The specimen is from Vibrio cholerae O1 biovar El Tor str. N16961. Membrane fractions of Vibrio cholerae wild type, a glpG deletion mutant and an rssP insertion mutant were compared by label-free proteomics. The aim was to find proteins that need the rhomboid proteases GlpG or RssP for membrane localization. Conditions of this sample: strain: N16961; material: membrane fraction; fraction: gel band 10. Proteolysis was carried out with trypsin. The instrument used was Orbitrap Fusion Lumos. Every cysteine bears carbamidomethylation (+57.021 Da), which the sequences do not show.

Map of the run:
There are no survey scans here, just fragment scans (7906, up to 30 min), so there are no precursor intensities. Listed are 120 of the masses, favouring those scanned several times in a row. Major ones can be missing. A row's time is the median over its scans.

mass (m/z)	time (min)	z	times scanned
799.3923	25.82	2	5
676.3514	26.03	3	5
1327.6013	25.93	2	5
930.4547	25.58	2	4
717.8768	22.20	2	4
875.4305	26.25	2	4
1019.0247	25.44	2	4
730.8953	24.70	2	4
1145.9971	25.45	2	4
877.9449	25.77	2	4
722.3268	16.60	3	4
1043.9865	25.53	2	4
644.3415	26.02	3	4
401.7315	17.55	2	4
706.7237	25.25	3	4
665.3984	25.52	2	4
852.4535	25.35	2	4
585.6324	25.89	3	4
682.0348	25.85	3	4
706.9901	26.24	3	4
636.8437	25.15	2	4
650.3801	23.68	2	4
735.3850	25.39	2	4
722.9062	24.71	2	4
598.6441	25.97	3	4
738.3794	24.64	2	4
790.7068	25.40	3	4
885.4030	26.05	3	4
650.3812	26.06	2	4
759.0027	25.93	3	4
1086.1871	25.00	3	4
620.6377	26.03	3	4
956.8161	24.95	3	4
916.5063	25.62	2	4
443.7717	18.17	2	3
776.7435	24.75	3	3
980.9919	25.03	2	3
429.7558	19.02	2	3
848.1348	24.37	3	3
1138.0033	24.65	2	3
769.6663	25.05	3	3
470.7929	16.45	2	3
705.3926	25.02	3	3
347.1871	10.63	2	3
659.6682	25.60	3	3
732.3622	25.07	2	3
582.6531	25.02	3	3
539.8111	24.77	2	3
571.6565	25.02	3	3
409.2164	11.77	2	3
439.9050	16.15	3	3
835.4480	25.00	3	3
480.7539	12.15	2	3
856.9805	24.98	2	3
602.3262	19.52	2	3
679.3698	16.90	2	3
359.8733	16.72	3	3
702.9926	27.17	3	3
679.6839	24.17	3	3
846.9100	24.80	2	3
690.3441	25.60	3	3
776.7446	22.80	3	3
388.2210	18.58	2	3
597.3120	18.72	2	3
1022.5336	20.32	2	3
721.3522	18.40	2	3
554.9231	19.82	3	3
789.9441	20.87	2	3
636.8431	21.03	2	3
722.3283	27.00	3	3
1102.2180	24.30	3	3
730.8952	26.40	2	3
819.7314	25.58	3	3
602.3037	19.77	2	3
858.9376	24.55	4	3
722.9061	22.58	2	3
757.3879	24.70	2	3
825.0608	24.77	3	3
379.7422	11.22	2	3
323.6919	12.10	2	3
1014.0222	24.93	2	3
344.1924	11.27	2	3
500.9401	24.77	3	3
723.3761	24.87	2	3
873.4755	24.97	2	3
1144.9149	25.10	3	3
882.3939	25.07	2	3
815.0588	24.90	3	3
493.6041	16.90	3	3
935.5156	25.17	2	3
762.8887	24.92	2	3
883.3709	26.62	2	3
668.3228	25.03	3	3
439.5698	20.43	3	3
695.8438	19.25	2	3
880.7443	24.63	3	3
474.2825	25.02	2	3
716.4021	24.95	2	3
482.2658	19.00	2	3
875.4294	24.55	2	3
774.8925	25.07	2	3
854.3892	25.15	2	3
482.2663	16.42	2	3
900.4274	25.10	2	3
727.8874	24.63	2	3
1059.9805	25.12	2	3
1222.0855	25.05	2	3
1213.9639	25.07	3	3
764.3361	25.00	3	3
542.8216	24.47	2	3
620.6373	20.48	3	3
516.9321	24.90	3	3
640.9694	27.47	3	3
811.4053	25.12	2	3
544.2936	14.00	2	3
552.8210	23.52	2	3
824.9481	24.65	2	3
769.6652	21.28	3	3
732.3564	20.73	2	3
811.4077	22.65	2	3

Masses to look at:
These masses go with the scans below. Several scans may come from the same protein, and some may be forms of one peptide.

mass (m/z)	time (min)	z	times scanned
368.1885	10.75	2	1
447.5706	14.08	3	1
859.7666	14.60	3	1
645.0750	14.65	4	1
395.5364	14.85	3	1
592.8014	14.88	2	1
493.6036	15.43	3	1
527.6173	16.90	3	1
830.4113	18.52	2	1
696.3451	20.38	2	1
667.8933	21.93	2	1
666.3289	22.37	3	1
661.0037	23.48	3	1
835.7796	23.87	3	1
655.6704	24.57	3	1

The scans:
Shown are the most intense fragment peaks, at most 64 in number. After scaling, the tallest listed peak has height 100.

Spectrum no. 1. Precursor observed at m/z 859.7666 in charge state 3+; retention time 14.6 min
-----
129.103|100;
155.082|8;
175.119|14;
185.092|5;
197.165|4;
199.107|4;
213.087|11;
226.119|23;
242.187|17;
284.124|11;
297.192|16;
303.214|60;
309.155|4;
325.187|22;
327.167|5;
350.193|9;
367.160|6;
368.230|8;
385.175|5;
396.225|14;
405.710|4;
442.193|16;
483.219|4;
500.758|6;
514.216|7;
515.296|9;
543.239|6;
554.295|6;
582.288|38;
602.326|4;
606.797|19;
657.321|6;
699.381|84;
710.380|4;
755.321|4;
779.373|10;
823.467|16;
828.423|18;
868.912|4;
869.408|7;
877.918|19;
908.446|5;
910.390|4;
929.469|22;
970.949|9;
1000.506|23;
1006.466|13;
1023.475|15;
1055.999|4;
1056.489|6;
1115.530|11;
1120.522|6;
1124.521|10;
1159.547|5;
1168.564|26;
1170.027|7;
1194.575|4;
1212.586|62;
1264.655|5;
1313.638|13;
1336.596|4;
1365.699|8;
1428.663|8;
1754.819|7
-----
Marked peaks:
* 155.082 = internal-PG
* 175.119 = y_1
* 185.092 = internal-PS
* 199.107 = internal-PT
* 213.087 = internal-PD
* 226.119 = internal-PGA
* 242.187 = b_2
* 284.124 = internal-GEP
* 303.214 = y_2
* 309.155 = internal-PTQ-H2O
* 325.187 = internal-PGAV
* 327.167 = internal-PTQ
* 350.193 = y_6²⁺
* 385.175 = internal-GEPT
* 396.225 = internal-PGAVA
* 405.710 = y_7-H2O²⁺
* 442.193 = internal-PTQD
* 500.758 = y_9²⁺
* 514.216 = internal-PDATE
* 515.296 = y_4
* 543.239 = internal-PTQDT
* 602.326 = y_5
* 606.797 = y_11²⁺
* 657.321 = y_12²⁺
* 699.381 = y_6
* 779.373 = y_23³⁺
* 823.467 = b_9
* 828.423 = y_7
* 868.912 = y_16-H2O²⁺
* 869.408 = y_16-NH3²⁺
* 877.918 = y_16²⁺
* 929.469 = y_8
* 970.949 = y_18²⁺
* 1000.506 = y_9
* 1006.466 = y_19²⁺
* 1055.999 = y_20²⁺
* 1115.530 = y_10
* 1159.547 = y_23-H2O²⁺
* 1168.564 = y_23²⁺
* 1194.575 = y_11-H2O
* 1212.586 = y_11
* 1264.655 = b_13
* 1313.638 = y_12
* 1365.699 = b_14
* 1428.663 = y_13
* 1754.819 = y_16
Best candidate: LKPGAVAGEPTQDTPDATEPSPDKR, secure
Source protein: Dihydrolipoyllysine-residue succinyltransferase component of 2-oxoglutarate dehydrogenase complex (VC_2086, Q9KQB4)

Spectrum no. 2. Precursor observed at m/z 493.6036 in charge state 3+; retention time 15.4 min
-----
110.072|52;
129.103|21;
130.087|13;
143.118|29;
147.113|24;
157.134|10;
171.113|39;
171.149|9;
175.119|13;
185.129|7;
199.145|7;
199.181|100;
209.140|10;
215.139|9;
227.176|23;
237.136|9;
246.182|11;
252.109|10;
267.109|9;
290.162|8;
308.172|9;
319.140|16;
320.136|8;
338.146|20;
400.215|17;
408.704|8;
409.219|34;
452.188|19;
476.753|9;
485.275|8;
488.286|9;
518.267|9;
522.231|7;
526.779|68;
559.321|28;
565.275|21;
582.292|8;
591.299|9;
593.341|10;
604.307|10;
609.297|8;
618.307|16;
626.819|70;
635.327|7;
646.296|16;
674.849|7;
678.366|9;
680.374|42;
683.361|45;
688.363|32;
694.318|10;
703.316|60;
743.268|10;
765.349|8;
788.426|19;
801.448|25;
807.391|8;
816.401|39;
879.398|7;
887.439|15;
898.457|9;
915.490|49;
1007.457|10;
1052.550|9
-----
Marked peaks:
* 110.072 = imm. H
* 129.103 = y_1-H2O
* 130.087 = y_1-NH3
* 147.113 = y_1
* 157.134 = internal-LA-CO
* 185.129 = internal-LA
* 199.181 = a_2
* 227.176 = b_2
* 246.182 = y_2
* 252.109 = internal-HN
* 267.109 = internal-EH
* 320.136 = internal-AEH-H2O
* 338.146 = internal-AEH
* 452.188 = internal-AEHN
* 488.286 = y_4
* 518.267 = y_9-NH3²⁺
* 526.779 = y_9²⁺
* 559.321 = y_5
* 582.292 = y_10-H2O²⁺
* 591.299 = y_10²⁺
* 618.307 = y_11-NH3²⁺
* 626.819 = y_11²⁺
* 674.849 = y_12-NH3²⁺
* 683.361 = y_12²⁺
* 688.363 = y_6
* 801.448 = y_7
* 898.457 = y_8-NH3
* 915.490 = y_8
* 1052.550 = y_9
Best candidate: LLAEHNLEANQVK, secure
Source protein: Dihydrolipoyllysine-residue succinyltransferase component of 2-oxoglutarate dehydrogenase complex (VC_2086, Q9KQB4)

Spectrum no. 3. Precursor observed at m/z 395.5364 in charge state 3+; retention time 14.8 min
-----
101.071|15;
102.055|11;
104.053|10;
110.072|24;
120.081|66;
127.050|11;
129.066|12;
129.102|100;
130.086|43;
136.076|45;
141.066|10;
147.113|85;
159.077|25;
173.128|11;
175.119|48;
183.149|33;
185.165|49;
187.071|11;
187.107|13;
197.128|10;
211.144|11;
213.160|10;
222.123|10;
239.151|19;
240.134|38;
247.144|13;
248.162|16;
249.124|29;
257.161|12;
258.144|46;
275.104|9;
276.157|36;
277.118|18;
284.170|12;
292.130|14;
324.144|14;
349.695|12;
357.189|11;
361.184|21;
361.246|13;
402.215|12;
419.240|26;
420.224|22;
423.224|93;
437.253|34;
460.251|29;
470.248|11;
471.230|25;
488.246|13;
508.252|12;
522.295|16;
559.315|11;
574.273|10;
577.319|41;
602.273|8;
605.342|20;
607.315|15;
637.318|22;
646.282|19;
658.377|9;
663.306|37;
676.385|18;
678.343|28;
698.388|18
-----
Marked peaks:
* 101.071 = imm. Q
* 102.055 = imm. E
* 120.081 = b_2-H2O²⁺
* 129.102 = y_1-H2O
* 130.086 = y_1-NH3
* 136.076 = imm. Y
* 147.113 = y_1
* 239.151 = b_2-H2O
* 240.134 = b_2-NH3
* 257.161 = b_2
* 258.144 = y_2-H2O
* 276.157 = y_2
* 402.215 = b_3-H2O
* 420.224 = b_3
* 423.224 = y_3
* 522.295 = y_4
* 637.318 = y_5
* 646.282 = b_5-NH3
* 663.306 = b_5
Best candidate: KQYQDVFEK, secure
Source protein: Dihydrolipoyllysine-residue succinyltransferase component of 2-oxoglutarate dehydrogenase complex (VC_2086, Q9KQB4)

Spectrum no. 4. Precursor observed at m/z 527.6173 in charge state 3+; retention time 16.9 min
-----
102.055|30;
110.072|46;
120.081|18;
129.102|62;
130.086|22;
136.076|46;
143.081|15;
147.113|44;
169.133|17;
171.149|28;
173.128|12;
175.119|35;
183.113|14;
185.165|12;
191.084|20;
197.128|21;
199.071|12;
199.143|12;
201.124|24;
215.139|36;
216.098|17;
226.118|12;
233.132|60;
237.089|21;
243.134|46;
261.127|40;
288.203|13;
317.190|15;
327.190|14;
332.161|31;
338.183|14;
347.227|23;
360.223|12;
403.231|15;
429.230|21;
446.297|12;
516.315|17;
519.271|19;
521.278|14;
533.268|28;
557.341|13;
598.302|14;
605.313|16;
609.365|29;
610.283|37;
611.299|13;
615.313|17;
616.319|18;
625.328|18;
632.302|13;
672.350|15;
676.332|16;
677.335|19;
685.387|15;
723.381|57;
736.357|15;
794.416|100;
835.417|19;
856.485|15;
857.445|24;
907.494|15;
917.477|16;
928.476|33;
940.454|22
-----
Marked peaks:
* 102.055 = imm. E
* 110.072 = imm. H
* 129.102 = y_1-H2O
* 130.086 = y_1-NH3
* 147.113 = y_1
* 197.128 = b_2-H2O
* 215.139 = b_2
* 327.190 = y_6²⁺
* 403.231 = y_4
* 429.230 = b_7²⁺
* 516.315 = y_5
* 533.268 = b_9²⁺
* 615.313 = b_5
* 616.319 = b_11-H2O²⁺
* 625.328 = b_11²⁺
* 857.445 = b_7
* 928.476 = b_8
Best candidate: ITREDIEAHLAANK, secure
Source protein: Dihydrolipoyllysine-residue succinyltransferase component of 2-oxoglutarate dehydrogenase complex (VC_2086, Q9KQB4)

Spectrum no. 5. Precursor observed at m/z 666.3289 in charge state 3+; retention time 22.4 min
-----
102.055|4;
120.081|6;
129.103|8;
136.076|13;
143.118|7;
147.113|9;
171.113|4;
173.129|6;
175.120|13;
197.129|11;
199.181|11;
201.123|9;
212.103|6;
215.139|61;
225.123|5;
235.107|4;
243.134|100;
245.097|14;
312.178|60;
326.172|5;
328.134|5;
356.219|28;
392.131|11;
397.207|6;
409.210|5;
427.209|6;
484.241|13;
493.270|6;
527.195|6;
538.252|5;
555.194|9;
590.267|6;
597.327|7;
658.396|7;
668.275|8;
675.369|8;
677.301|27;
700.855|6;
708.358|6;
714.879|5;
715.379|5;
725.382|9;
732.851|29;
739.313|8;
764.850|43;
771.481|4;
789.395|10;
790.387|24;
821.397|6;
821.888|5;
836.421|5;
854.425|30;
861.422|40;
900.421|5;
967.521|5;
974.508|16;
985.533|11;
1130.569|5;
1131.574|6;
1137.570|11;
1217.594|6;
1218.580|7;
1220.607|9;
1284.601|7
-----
Marked peaks:
* 102.055 = imm. E
* 136.076 = imm. Y
* 173.129 = internal-LS-CO
* 175.120 = y_1
* 201.123 = internal-LS
* 215.139 = a_2
* 225.123 = b_2-H2O
* 243.134 = b_2
* 245.097 = internal-PM[Oxidation]
* 312.178 = y_2
* 356.219 = b_3
* 392.131 = internal-PM[Oxidation]M[Oxidation]
* 427.209 = y_3
* 555.194 = internal-PM[Oxidation]M[Oxidation]Y
* 590.267 = y_4
* 668.275 = internal-PM[Oxidation]M[Oxidation]YL
* 677.301 = y_5
* 732.851 = y_12-CH4SO²⁺
* 739.313 = internal-PM[Oxidation]M[Oxidation]YLA
* 764.850 = y_12²⁺
* 789.395 = y_13-CH4SO²⁺
* 790.387 = y_6
* 821.397 = y_13²⁺
* 861.422 = y_7
* 974.508 = y_8
* 1137.570 = y_9
* 1220.607 = y_10-CH4SO
* 1284.601 = y_10
Best candidate: IEILPM[Oxidation]M[Oxidation]YLALSYDHR, probable
Source protein: Dihydrolipoyllysine-residue succinyltransferase component of 2-oxoglutarate dehydrogenase complex (VC_2086, Q9KQB4)

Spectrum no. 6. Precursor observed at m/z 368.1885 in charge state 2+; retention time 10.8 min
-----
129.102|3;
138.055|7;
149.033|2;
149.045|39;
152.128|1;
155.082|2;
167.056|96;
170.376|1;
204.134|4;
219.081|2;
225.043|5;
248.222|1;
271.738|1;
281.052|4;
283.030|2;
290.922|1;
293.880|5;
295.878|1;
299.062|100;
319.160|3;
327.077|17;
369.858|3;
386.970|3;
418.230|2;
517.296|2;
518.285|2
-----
Marked peaks:
* 129.102 = y_1-H2O
* 155.082 = b_2-CH4SO
* 204.134 = y_2
* 219.081 = b_2
* 319.160 = y_3
* 418.230 = y_4
* 517.296 = y_5
Best candidate: AM[Oxidation]VVDGK, probable
Source protein: Dihydrolipoyllysine-residue succinyltransferase component of 2-oxoglutarate dehydrogenase complex (VC_2086, Q9KQB4)

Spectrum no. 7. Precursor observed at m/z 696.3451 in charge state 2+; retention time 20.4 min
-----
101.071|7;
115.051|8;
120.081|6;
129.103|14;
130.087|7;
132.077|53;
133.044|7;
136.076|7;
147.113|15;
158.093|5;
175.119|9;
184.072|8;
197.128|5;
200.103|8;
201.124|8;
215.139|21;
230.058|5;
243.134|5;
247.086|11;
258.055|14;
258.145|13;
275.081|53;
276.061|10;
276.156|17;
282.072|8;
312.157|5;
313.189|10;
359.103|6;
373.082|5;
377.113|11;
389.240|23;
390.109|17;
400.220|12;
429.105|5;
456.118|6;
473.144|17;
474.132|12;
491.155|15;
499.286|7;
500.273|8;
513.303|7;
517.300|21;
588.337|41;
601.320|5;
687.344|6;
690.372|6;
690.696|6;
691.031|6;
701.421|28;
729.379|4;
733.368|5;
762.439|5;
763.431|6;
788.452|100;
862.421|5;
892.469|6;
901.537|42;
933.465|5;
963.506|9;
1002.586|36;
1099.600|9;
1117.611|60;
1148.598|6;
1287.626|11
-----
Marked peaks:
* 101.071 = imm. Q
* 129.103 = y_1-H2O
* 130.087 = y_1-NH3
* 133.044 = imm. C(cam)
* 147.113 = y_1
* 197.128 = internal-TL-H2O
* 200.103 = internal-AQ
* 201.124 = internal-LS
* 215.139 = internal-TL
* 243.134 = internal-IE
* 247.086 = a_2
* 258.055 = b_2-NH3
* 258.145 = y_2-H2O
* 275.081 = b_2
* 276.156 = y_2
* 313.189 = internal-LAQ
* 359.103 = internal-CDT-H2O
* 373.082 = b_3-NH3
* 377.113 = internal-CDT
* 389.240 = y_3
* 390.109 = b_3
* 400.220 = internal-SLAQ
* 473.144 = b_4-H2O
* 474.132 = b_4-NH3
* 491.155 = b_4
* 499.286 = y_4-H2O
* 500.273 = y_4-NH3
* 517.300 = y_4
* 588.337 = y_5
* 687.344 = p-H2O²⁺
* 701.421 = y_6
* 788.452 = y_7
* 901.537 = y_8
* 1002.586 = y_9
* 1099.600 = y_10-H2O
* 1117.611 = y_10
Best candidate: NCDTLSLAQIEK, secure
Source protein: Dihydrolipoyllysine-residue succinyltransferase component of 2-oxoglutarate dehydrogenase complex (VC_2086, Q9KQB4)

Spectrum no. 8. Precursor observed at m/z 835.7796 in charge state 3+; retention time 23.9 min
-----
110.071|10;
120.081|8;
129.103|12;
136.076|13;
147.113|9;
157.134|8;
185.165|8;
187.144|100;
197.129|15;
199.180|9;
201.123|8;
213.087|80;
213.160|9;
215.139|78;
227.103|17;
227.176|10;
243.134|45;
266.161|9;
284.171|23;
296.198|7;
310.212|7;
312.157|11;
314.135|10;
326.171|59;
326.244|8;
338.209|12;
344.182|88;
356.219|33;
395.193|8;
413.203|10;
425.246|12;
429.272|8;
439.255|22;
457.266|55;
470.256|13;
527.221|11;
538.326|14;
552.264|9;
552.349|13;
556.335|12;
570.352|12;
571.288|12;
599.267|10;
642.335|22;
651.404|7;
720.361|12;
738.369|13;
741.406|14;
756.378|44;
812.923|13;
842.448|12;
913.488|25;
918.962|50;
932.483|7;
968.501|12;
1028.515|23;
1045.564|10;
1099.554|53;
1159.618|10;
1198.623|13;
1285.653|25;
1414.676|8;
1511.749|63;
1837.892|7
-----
Marked peaks:
* 110.071 = imm. H
* 129.103 = y_1-H2O
* 147.113 = y_1
* 185.165 = internal-LV-CO
* 187.144 = a_2
* 197.129 = b_2-H2O
* 199.180 = internal-IL-CO
* 201.123 = internal-TV
* 213.087 = internal-PD
* 213.160 = internal-LV
* 215.139 = b_2
* 227.103 = internal-PE
* 227.176 = internal-IL
* 243.134 = internal-IE
* 266.161 = y_2-H2O
* 284.171 = y_2
* 310.212 = internal-LVP
* 312.157 = internal-VPD
* 314.135 = internal-PES
* 326.171 = b_3-H2O
* 326.244 = internal-ILV
* 338.209 = internal-IEI-H2O
* 344.182 = b_3
* 356.219 = internal-IEI
* 413.203 = internal-PESV
* 429.272 = a_4
* 439.255 = b_4-H2O
* 457.266 = b_4
* 470.256 = y_3
* 552.264 = internal-PDLPE
* 570.352 = b_5
* 599.267 = internal-PESVAD
* 642.335 = y_5
* 651.404 = b_6-H2O
* 741.406 = y_6
* 756.378 = y_14²⁺
* 812.923 = y_15²⁺
* 842.448 = y_7
* 913.488 = y_8
* 918.962 = y_17²⁺
* 968.501 = y_18²⁺
* 1028.515 = y_9
* 1099.554 = y_10
* 1198.623 = y_11
* 1285.653 = y_12
* 1511.749 = y_14
Best candidate: TIEILVPDLPESVADATVATWHK, secure
Source protein: Dihydrolipoyllysine-residue succinyltransferase component of 2-oxoglutarate dehydrogenase complex (VC_2086, Q9KQB4)

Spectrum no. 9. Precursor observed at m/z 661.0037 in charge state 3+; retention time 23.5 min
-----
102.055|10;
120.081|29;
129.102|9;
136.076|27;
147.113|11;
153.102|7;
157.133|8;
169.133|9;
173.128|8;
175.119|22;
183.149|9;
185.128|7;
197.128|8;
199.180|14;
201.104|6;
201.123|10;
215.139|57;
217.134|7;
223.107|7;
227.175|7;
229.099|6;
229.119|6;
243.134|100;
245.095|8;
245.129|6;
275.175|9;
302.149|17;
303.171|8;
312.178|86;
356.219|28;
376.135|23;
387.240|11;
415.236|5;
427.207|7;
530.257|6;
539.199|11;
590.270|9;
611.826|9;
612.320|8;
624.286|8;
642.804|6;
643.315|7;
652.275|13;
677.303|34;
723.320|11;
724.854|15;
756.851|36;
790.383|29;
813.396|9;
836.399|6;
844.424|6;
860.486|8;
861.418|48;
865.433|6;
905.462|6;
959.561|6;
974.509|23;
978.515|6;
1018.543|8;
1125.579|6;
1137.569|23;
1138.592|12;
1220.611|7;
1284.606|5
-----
Relative to scan 5, the neutral mass is about 15.98 Da lighter. The peaks in common include that scan's y_3, y_4, y_5, y_6, y_7, y_8, y_9 and y_10. Moved by the same mass, divided by the ion's charge: that scan's y_12²⁺ to 756.851, y_13²⁺ to 813.396.
Marked peaks:
* 102.055 = imm. E
* 136.076 = imm. Y
* 157.133 = internal-LA-CO
* 173.128 = internal-LS-CO
* 175.119 = y_1
* 185.128 = internal-LA
* 199.180 = internal-IL-CO
* 201.104 = internal-PM-CO
* 201.123 = internal-LS
* 215.139 = a_2
* 227.175 = internal-IL
* 229.099 = internal-PM
* 243.134 = b_2
* 312.178 = y_2
* 356.219 = b_3
* 376.135 = internal-PMM[Oxidation]
* 427.207 = y_3
* 539.199 = internal-PMM[Oxidation]Y
* 590.270 = y_4
* 642.804 = y_10²⁺
* 677.303 = y_5
* 723.320 = internal-PMM[Oxidation]YLA
* 724.854 = y_12-CH4SO²⁺
* 756.851 = y_12²⁺
* 790.383 = y_6
* 813.396 = y_13²⁺
* 844.424 = b_7
* 861.418 = y_7
* 974.509 = y_8
* 1137.569 = y_9
* 1220.611 = y_10-CH4SO
* 1284.606 = y_10
Best candidate: IEILPMM[Oxidation]YLALSYDHR, secure
Source protein: Dihydrolipoyllysine-residue succinyltransferase component of 2-oxoglutarate dehydrogenase complex (VC_2086, Q9KQB4)

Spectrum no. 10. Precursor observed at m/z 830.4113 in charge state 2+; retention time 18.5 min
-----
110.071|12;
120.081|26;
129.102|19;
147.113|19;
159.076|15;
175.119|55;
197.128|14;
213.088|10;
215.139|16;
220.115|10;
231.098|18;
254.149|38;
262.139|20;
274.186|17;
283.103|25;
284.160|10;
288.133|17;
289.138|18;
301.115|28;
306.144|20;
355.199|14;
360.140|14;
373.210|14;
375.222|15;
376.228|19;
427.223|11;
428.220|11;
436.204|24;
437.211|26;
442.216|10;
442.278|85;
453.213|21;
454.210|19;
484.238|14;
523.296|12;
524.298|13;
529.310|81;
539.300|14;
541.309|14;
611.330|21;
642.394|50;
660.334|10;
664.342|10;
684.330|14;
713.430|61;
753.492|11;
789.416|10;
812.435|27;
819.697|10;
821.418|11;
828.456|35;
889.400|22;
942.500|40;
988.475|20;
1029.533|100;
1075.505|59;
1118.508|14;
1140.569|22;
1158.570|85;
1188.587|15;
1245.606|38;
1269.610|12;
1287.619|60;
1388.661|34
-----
Marked peaks:
* 159.076 = b_2
* 175.119 = y_1
* 197.128 = internal-LT-H2O
* 213.088 = internal-TE-H2O
* 215.139 = internal-LT
* 231.098 = internal-TE
* 254.149 = b_3-H2O
* 274.186 = y_2
* 301.115 = internal-NDA
* 355.199 = b_4-H2O
* 360.140 = internal-TEE
* 373.210 = b_4
* 442.278 = y_4
* 484.238 = b_5-H2O
* 529.310 = y_5
* 642.394 = y_6
* 713.430 = y_7
* 821.418 = p-H2O²⁺
* 828.456 = y_8
* 942.500 = y_9
* 1029.533 = y_10
* 1140.569 = y_11-H2O
* 1158.570 = y_11
* 1269.610 = y_12-H2O
* 1287.619 = y_12
* 1388.661 = y_13
Best candidate: ASLTEESNDALSPAVR, secure
Source protein: Dihydrolipoyllysine-residue succinyltransferase component of 2-oxoglutarate dehydrogenase complex (VC_2086, Q9KQB4)

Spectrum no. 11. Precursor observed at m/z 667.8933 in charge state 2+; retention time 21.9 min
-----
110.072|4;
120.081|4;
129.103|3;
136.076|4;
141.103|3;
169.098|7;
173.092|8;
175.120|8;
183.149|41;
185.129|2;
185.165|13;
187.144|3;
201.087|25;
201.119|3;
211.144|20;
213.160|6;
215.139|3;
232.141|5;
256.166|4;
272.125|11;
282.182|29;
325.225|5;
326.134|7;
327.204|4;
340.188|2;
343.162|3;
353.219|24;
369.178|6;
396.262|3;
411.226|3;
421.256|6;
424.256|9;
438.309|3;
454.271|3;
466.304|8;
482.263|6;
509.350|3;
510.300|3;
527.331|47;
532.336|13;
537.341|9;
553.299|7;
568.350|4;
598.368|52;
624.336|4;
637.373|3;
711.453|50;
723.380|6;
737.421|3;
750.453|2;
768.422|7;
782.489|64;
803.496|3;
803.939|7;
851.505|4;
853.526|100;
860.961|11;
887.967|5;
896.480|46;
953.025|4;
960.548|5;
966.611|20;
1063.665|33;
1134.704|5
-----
Marked peaks:
* 141.103 = internal-AP-CO
* 169.098 = internal-AP
* 173.092 = a_2
* 175.120 = y_1
* 183.149 = internal-PI-CO
* 185.129 = internal-IA
* 201.087 = b_2
* 211.144 = internal-PI
* 232.141 = y_2
* 256.166 = internal-IAA
* 272.125 = b_3
* 282.182 = internal-API
* 327.204 = internal-AALA
* 353.219 = internal-APIA
* 369.178 = b_4
* 411.226 = internal-EAPI
* 454.271 = a_5
* 466.304 = internal-PIAAL
* 482.263 = b_5
* 510.300 = y_5-NH3
* 527.331 = y_5
* 532.336 = y_11²⁺
* 537.341 = internal-PIAALA
* 553.299 = b_6
* 598.368 = y_6
* 624.336 = b_7
* 711.453 = y_7
* 737.421 = b_8
* 782.489 = y_8
* 853.526 = y_9
* 966.611 = y_10
* 1063.665 = y_11
* 1134.704 = y_12
Best candidate: AEAPIAALAPVVGR, secure
Source protein: Dihydrolipoyllysine-residue succinyltransferase component of 2-oxoglutarate dehydrogenase complex (VC_2086, Q9KQB4)

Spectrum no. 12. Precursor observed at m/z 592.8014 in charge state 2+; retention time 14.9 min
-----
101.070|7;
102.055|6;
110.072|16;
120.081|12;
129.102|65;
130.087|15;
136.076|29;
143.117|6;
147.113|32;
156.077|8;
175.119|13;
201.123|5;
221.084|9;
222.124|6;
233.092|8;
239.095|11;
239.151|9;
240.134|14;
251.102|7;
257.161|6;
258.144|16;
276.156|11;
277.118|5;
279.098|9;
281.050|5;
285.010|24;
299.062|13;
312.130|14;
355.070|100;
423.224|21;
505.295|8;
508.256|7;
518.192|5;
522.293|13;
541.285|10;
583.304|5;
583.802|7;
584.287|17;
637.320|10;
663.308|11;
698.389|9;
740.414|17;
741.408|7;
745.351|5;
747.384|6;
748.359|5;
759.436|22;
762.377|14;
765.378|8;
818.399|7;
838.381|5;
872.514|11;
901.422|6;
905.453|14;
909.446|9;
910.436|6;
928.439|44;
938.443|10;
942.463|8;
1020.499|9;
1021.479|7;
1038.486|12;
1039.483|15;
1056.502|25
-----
Same neutral mass as scan 3, in a different charge state and at about the same time. The peaks in common include that scan's b_2, b_5, y_1, y_2, y_3, y_4 and y_5.
Marked peaks:
* 101.070 = imm. Q
* 102.055 = imm. E
* 120.081 = imm. F
* 129.102 = y_1-H2O
* 130.087 = y_1-NH3
* 136.076 = imm. Y
* 147.113 = y_1
* 239.151 = b_2-H2O
* 240.134 = b_2-NH3
* 257.161 = b_2
* 258.144 = y_2-H2O
* 276.156 = y_2
* 277.118 = internal-FE
* 423.224 = y_3
* 522.293 = y_4
* 583.802 = p-H2O²⁺
* 584.287 = p-NH3²⁺
* 637.320 = y_5
* 663.308 = b_5
* 745.351 = b_6-NH3
* 748.359 = y_6-NH3
* 762.377 = b_6
* 765.378 = y_6
* 909.446 = b_7
* 910.436 = y_7-H2O
* 928.439 = y_7
* 1038.486 = b_8
* 1039.483 = y_8-NH3
* 1056.502 = y_8
Best candidate: KQYQDVFEK, secure
Source protein: Dihydrolipoyllysine-residue succinyltransferase component of 2-oxoglutarate dehydrogenase complex (VC_2086, Q9KQB4)

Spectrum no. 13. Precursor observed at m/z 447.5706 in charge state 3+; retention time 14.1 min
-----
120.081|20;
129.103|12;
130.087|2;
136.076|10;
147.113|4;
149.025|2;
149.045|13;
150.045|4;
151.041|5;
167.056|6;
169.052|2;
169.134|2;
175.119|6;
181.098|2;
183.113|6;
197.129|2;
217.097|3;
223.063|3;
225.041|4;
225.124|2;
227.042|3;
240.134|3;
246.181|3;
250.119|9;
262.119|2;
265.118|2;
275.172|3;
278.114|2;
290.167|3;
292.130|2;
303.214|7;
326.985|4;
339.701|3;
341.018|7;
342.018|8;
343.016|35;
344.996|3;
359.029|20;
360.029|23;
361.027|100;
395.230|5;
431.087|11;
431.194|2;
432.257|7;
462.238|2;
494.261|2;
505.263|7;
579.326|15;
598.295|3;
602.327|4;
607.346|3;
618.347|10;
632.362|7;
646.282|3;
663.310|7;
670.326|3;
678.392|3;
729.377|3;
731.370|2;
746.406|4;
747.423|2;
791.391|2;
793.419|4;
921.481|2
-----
Relative to scan 12, this peptide measures about 156.10 Da heavier. Recurring here: that scan's b_5. Shifted by that mass: that scan's y_1 to 303.214 (y_2 here), y_2 to 432.257 (y_3 here), y_3 to 579.326 (y_4 here), y_4 to 678.392 (y_5 here), y_5 to 793.419 (y_6 here).
Marked peaks:
* 120.081 = b_2-H2O²⁺
* 136.076 = imm. Y
* 175.119 = y_1
* 240.134 = b_2-NH3
* 290.167 = y_4²⁺
* 303.214 = y_2
* 339.701 = y_5²⁺
* 432.257 = y_3
* 579.326 = y_4
* 598.295 = y_9-NH3²⁺
* 646.282 = b_5-NH3
* 663.310 = b_5
* 678.392 = y_5
* 793.419 = y_6
* 921.481 = y_7
Best candidate: KQYQDVFEKR, secure
Source protein: Dihydrolipoyllysine-residue succinyltransferase component of 2-oxoglutarate dehydrogenase complex (VC_2086, Q9KQB4)

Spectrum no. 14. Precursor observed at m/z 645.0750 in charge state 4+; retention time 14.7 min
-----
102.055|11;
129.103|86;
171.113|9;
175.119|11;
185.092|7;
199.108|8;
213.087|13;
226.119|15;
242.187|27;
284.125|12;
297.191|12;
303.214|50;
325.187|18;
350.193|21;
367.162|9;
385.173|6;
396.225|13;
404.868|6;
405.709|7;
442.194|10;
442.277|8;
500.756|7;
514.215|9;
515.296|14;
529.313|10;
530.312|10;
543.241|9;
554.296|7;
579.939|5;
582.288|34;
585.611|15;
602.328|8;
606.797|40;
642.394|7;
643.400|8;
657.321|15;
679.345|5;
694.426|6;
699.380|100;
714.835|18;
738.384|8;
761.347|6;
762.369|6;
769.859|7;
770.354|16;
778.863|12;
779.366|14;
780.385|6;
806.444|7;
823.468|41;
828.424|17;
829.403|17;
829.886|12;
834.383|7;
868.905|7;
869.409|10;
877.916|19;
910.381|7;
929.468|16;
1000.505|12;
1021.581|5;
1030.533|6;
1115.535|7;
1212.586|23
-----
The same neutral mass as scan 1, at another charge and at about the same time. Shared peaks include that scan's y_9, y_9²⁺, y_10, y_11, y_11²⁺, y_12²⁺, y_16²⁺ and y_23³⁺.
Marked peaks:
* 102.055 = imm. E
* 171.113 = internal-AV
* 175.119 = y_1
* 185.092 = internal-PS
* 199.108 = internal-PT
* 213.087 = internal-PD
* 226.119 = internal-PGA
* 242.187 = b_2
* 284.125 = internal-GEP
* 303.214 = y_2
* 325.187 = internal-PGAV
* 350.193 = y_6²⁺
* 385.173 = internal-GEPT
* 396.225 = internal-PGAVA
* 404.868 = y_11³⁺
* 405.709 = y_7-H2O²⁺
* 442.194 = internal-PTQD
* 500.756 = y_9²⁺
* 514.215 = internal-PDATE
* 515.296 = y_4
* 543.241 = internal-PTQDT
* 585.611 = y_16³⁺
* 602.328 = y_5
* 606.797 = y_11²⁺
* 657.321 = y_12²⁺
* 694.426 = b_8
* 699.380 = y_6
* 714.835 = y_13²⁺
* 769.859 = y_14-H2O²⁺
* 770.354 = y_14-NH3²⁺
* 778.863 = y_14²⁺
* 779.366 = y_23³⁺
* 780.385 = b_16-H2O²⁺
* 806.444 = b_9-NH3
* 823.468 = b_9
* 828.424 = y_7
* 868.905 = y_16-H2O²⁺
* 869.409 = y_16-NH3²⁺
* 877.916 = y_16²⁺
* 929.468 = y_8
* 1000.505 = y_9
* 1115.535 = y_10
* 1212.586 = y_11
Best candidate: LKPGAVAGEPTQDTPDATEPSPDKR, secure
Source protein: Dihydrolipoyllysine-residue succinyltransferase component of 2-oxoglutarate dehydrogenase complex (VC_2086, Q9KQB4)

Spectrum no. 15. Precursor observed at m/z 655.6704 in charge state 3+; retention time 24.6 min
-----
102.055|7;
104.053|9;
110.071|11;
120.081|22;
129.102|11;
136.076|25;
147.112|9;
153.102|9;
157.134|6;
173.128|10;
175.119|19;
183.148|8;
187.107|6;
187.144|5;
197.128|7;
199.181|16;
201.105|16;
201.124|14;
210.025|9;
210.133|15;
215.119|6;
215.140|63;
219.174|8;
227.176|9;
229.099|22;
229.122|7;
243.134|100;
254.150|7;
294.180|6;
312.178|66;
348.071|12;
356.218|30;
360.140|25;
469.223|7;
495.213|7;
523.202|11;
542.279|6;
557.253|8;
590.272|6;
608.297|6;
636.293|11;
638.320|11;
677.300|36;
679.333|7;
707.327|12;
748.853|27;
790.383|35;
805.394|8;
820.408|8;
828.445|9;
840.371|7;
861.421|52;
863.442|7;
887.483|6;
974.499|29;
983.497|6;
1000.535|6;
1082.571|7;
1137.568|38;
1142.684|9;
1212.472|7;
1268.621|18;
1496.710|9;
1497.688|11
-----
Compared with scan 9, the neutral mass is about 16.00 Da lighter. Shared peaks include that scan's y_1, y_2, y_4, y_5, y_6, y_7, y_8 and y_9. Shifted by that mass, divided by the ion's charge: that scan's y_12²⁺ to 748.853, y_13²⁺ to 805.394.
Marked peaks:
* 102.055 = imm. E
* 104.053 = imm. M
* 110.071 = imm. H
* 136.076 = imm. Y
* 173.128 = internal-LS-CO
* 175.119 = y_1
* 199.181 = internal-IL-CO
* 201.105 = internal-PM-CO
* 201.124 = internal-LS
* 215.140 = a_2
* 227.176 = internal-IL
* 229.099 = internal-PM
* 243.134 = b_2
* 312.178 = y_2
* 356.218 = b_3
* 360.140 = internal-PMM
* 523.202 = internal-PMMY
* 590.272 = y_4
* 636.293 = internal-PMMYL
* 677.300 = y_5
* 707.327 = internal-PMMYLA
* 748.853 = y_12²⁺
* 790.383 = y_6
* 805.394 = y_13²⁺
* 861.421 = y_7
* 974.499 = y_8
* 1137.568 = y_9
* 1496.710 = y_12
Best candidate: IEILPMMYLALSYDHR, secure
Source protein: Dihydrolipoyllysine-residue succinyltransferase component of 2-oxoglutarate dehydrogenase complex (VC_2086, Q9KQB4)

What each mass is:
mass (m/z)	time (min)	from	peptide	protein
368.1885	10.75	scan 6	AM[Oxidation]VVDGK	Dihydrolipoyllysine-residue succinyltransferase component of 2-oxoglutarate dehydrogenase complex (Q9KQB4)
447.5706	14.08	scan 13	KQYQDVFEKR	Dihydrolipoyllysine-residue succinyltransferase component of 2-oxoglutarate dehydrogenase complex (Q9KQB4)
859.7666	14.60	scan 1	LKPGAVAGEPTQDTPDATEPSPDKR	Dihydrolipoyllysine-residue succinyltransferase component of 2-oxoglutarate dehydrogenase complex (Q9KQB4)
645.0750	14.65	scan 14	LKPGAVAGEPTQDTPDATEPSPDKR	Dihydrolipoyllysine-residue succinyltransferase component of 2-oxoglutarate dehydrogenase complex (Q9KQB4)
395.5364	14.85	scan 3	KQYQDVFEK	Dihydrolipoyllysine-residue succinyltransferase component of 2-oxoglutarate dehydrogenase complex (Q9KQB4)
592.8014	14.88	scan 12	KQYQDVFEK	Dihydrolipoyllysine-residue succinyltransferase component of 2-oxoglutarate dehydrogenase complex (Q9KQB4)
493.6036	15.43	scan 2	LLAEHNLEANQVK	Dihydrolipoyllysine-residue succinyltransferase component of 2-oxoglutarate dehydrogenase complex (Q9KQB4)
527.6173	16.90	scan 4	ITREDIEAHLAANK	Dihydrolipoyllysine-residue succinyltransferase component of 2-oxoglutarate dehydrogenase complex (Q9KQB4)
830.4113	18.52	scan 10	ASLTEESNDALSPAVR	Dihydrolipoyllysine-residue succinyltransferase component of 2-oxoglutarate dehydrogenase complex (Q9KQB4)
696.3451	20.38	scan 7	NCDTLSLAQIEK	Dihydrolipoyllysine-residue succinyltransferase component of 2-oxoglutarate dehydrogenase complex (Q9KQB4)
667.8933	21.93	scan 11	AEAPIAALAPVVGR	Dihydrolipoyllysine-residue succinyltransferase component of 2-oxoglutarate dehydrogenase complex (Q9KQB4)
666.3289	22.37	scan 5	IEILPM[Oxidation]M[Oxidation]YLALSYDHR	Dihydrolipoyllysine-residue succinyltransferase component of 2-oxoglutarate dehydrogenase complex (Q9KQB4)
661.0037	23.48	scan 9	IEILPMM[Oxidation]YLALSYDHR	Dihydrolipoyllysine-residue succinyltransferase component of 2-oxoglutarate dehydrogenase complex (Q9KQB4)
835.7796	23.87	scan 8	TIEILVPDLPESVADATVATWHK	Dihydrolipoyllysine-residue succinyltransferase component of 2-oxoglutarate dehydrogenase complex (Q9KQB4)
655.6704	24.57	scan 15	IEILPMMYLALSYDHR	Dihydrolipoyllysine-residue succinyltransferase component of 2-oxoglutarate dehydrogenase complex (Q9KQB4)

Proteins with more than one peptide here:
- Scans 1, 2, 3, 4, 5, 6, 7, 8, 9, 10, 11, 12, 13, 14 and 15: 11 peptides of Dihydrolipoyllysine-residue succinyltransferase component of 2-oxoglutarate dehydrogenase complex (VC_2086, Q9KQB4). These scans cover residues 2-24, 76-100, 103-118, 120-132, 140-153, 160-173, 217-226, 285-296 and 354-376 of its 404 residues.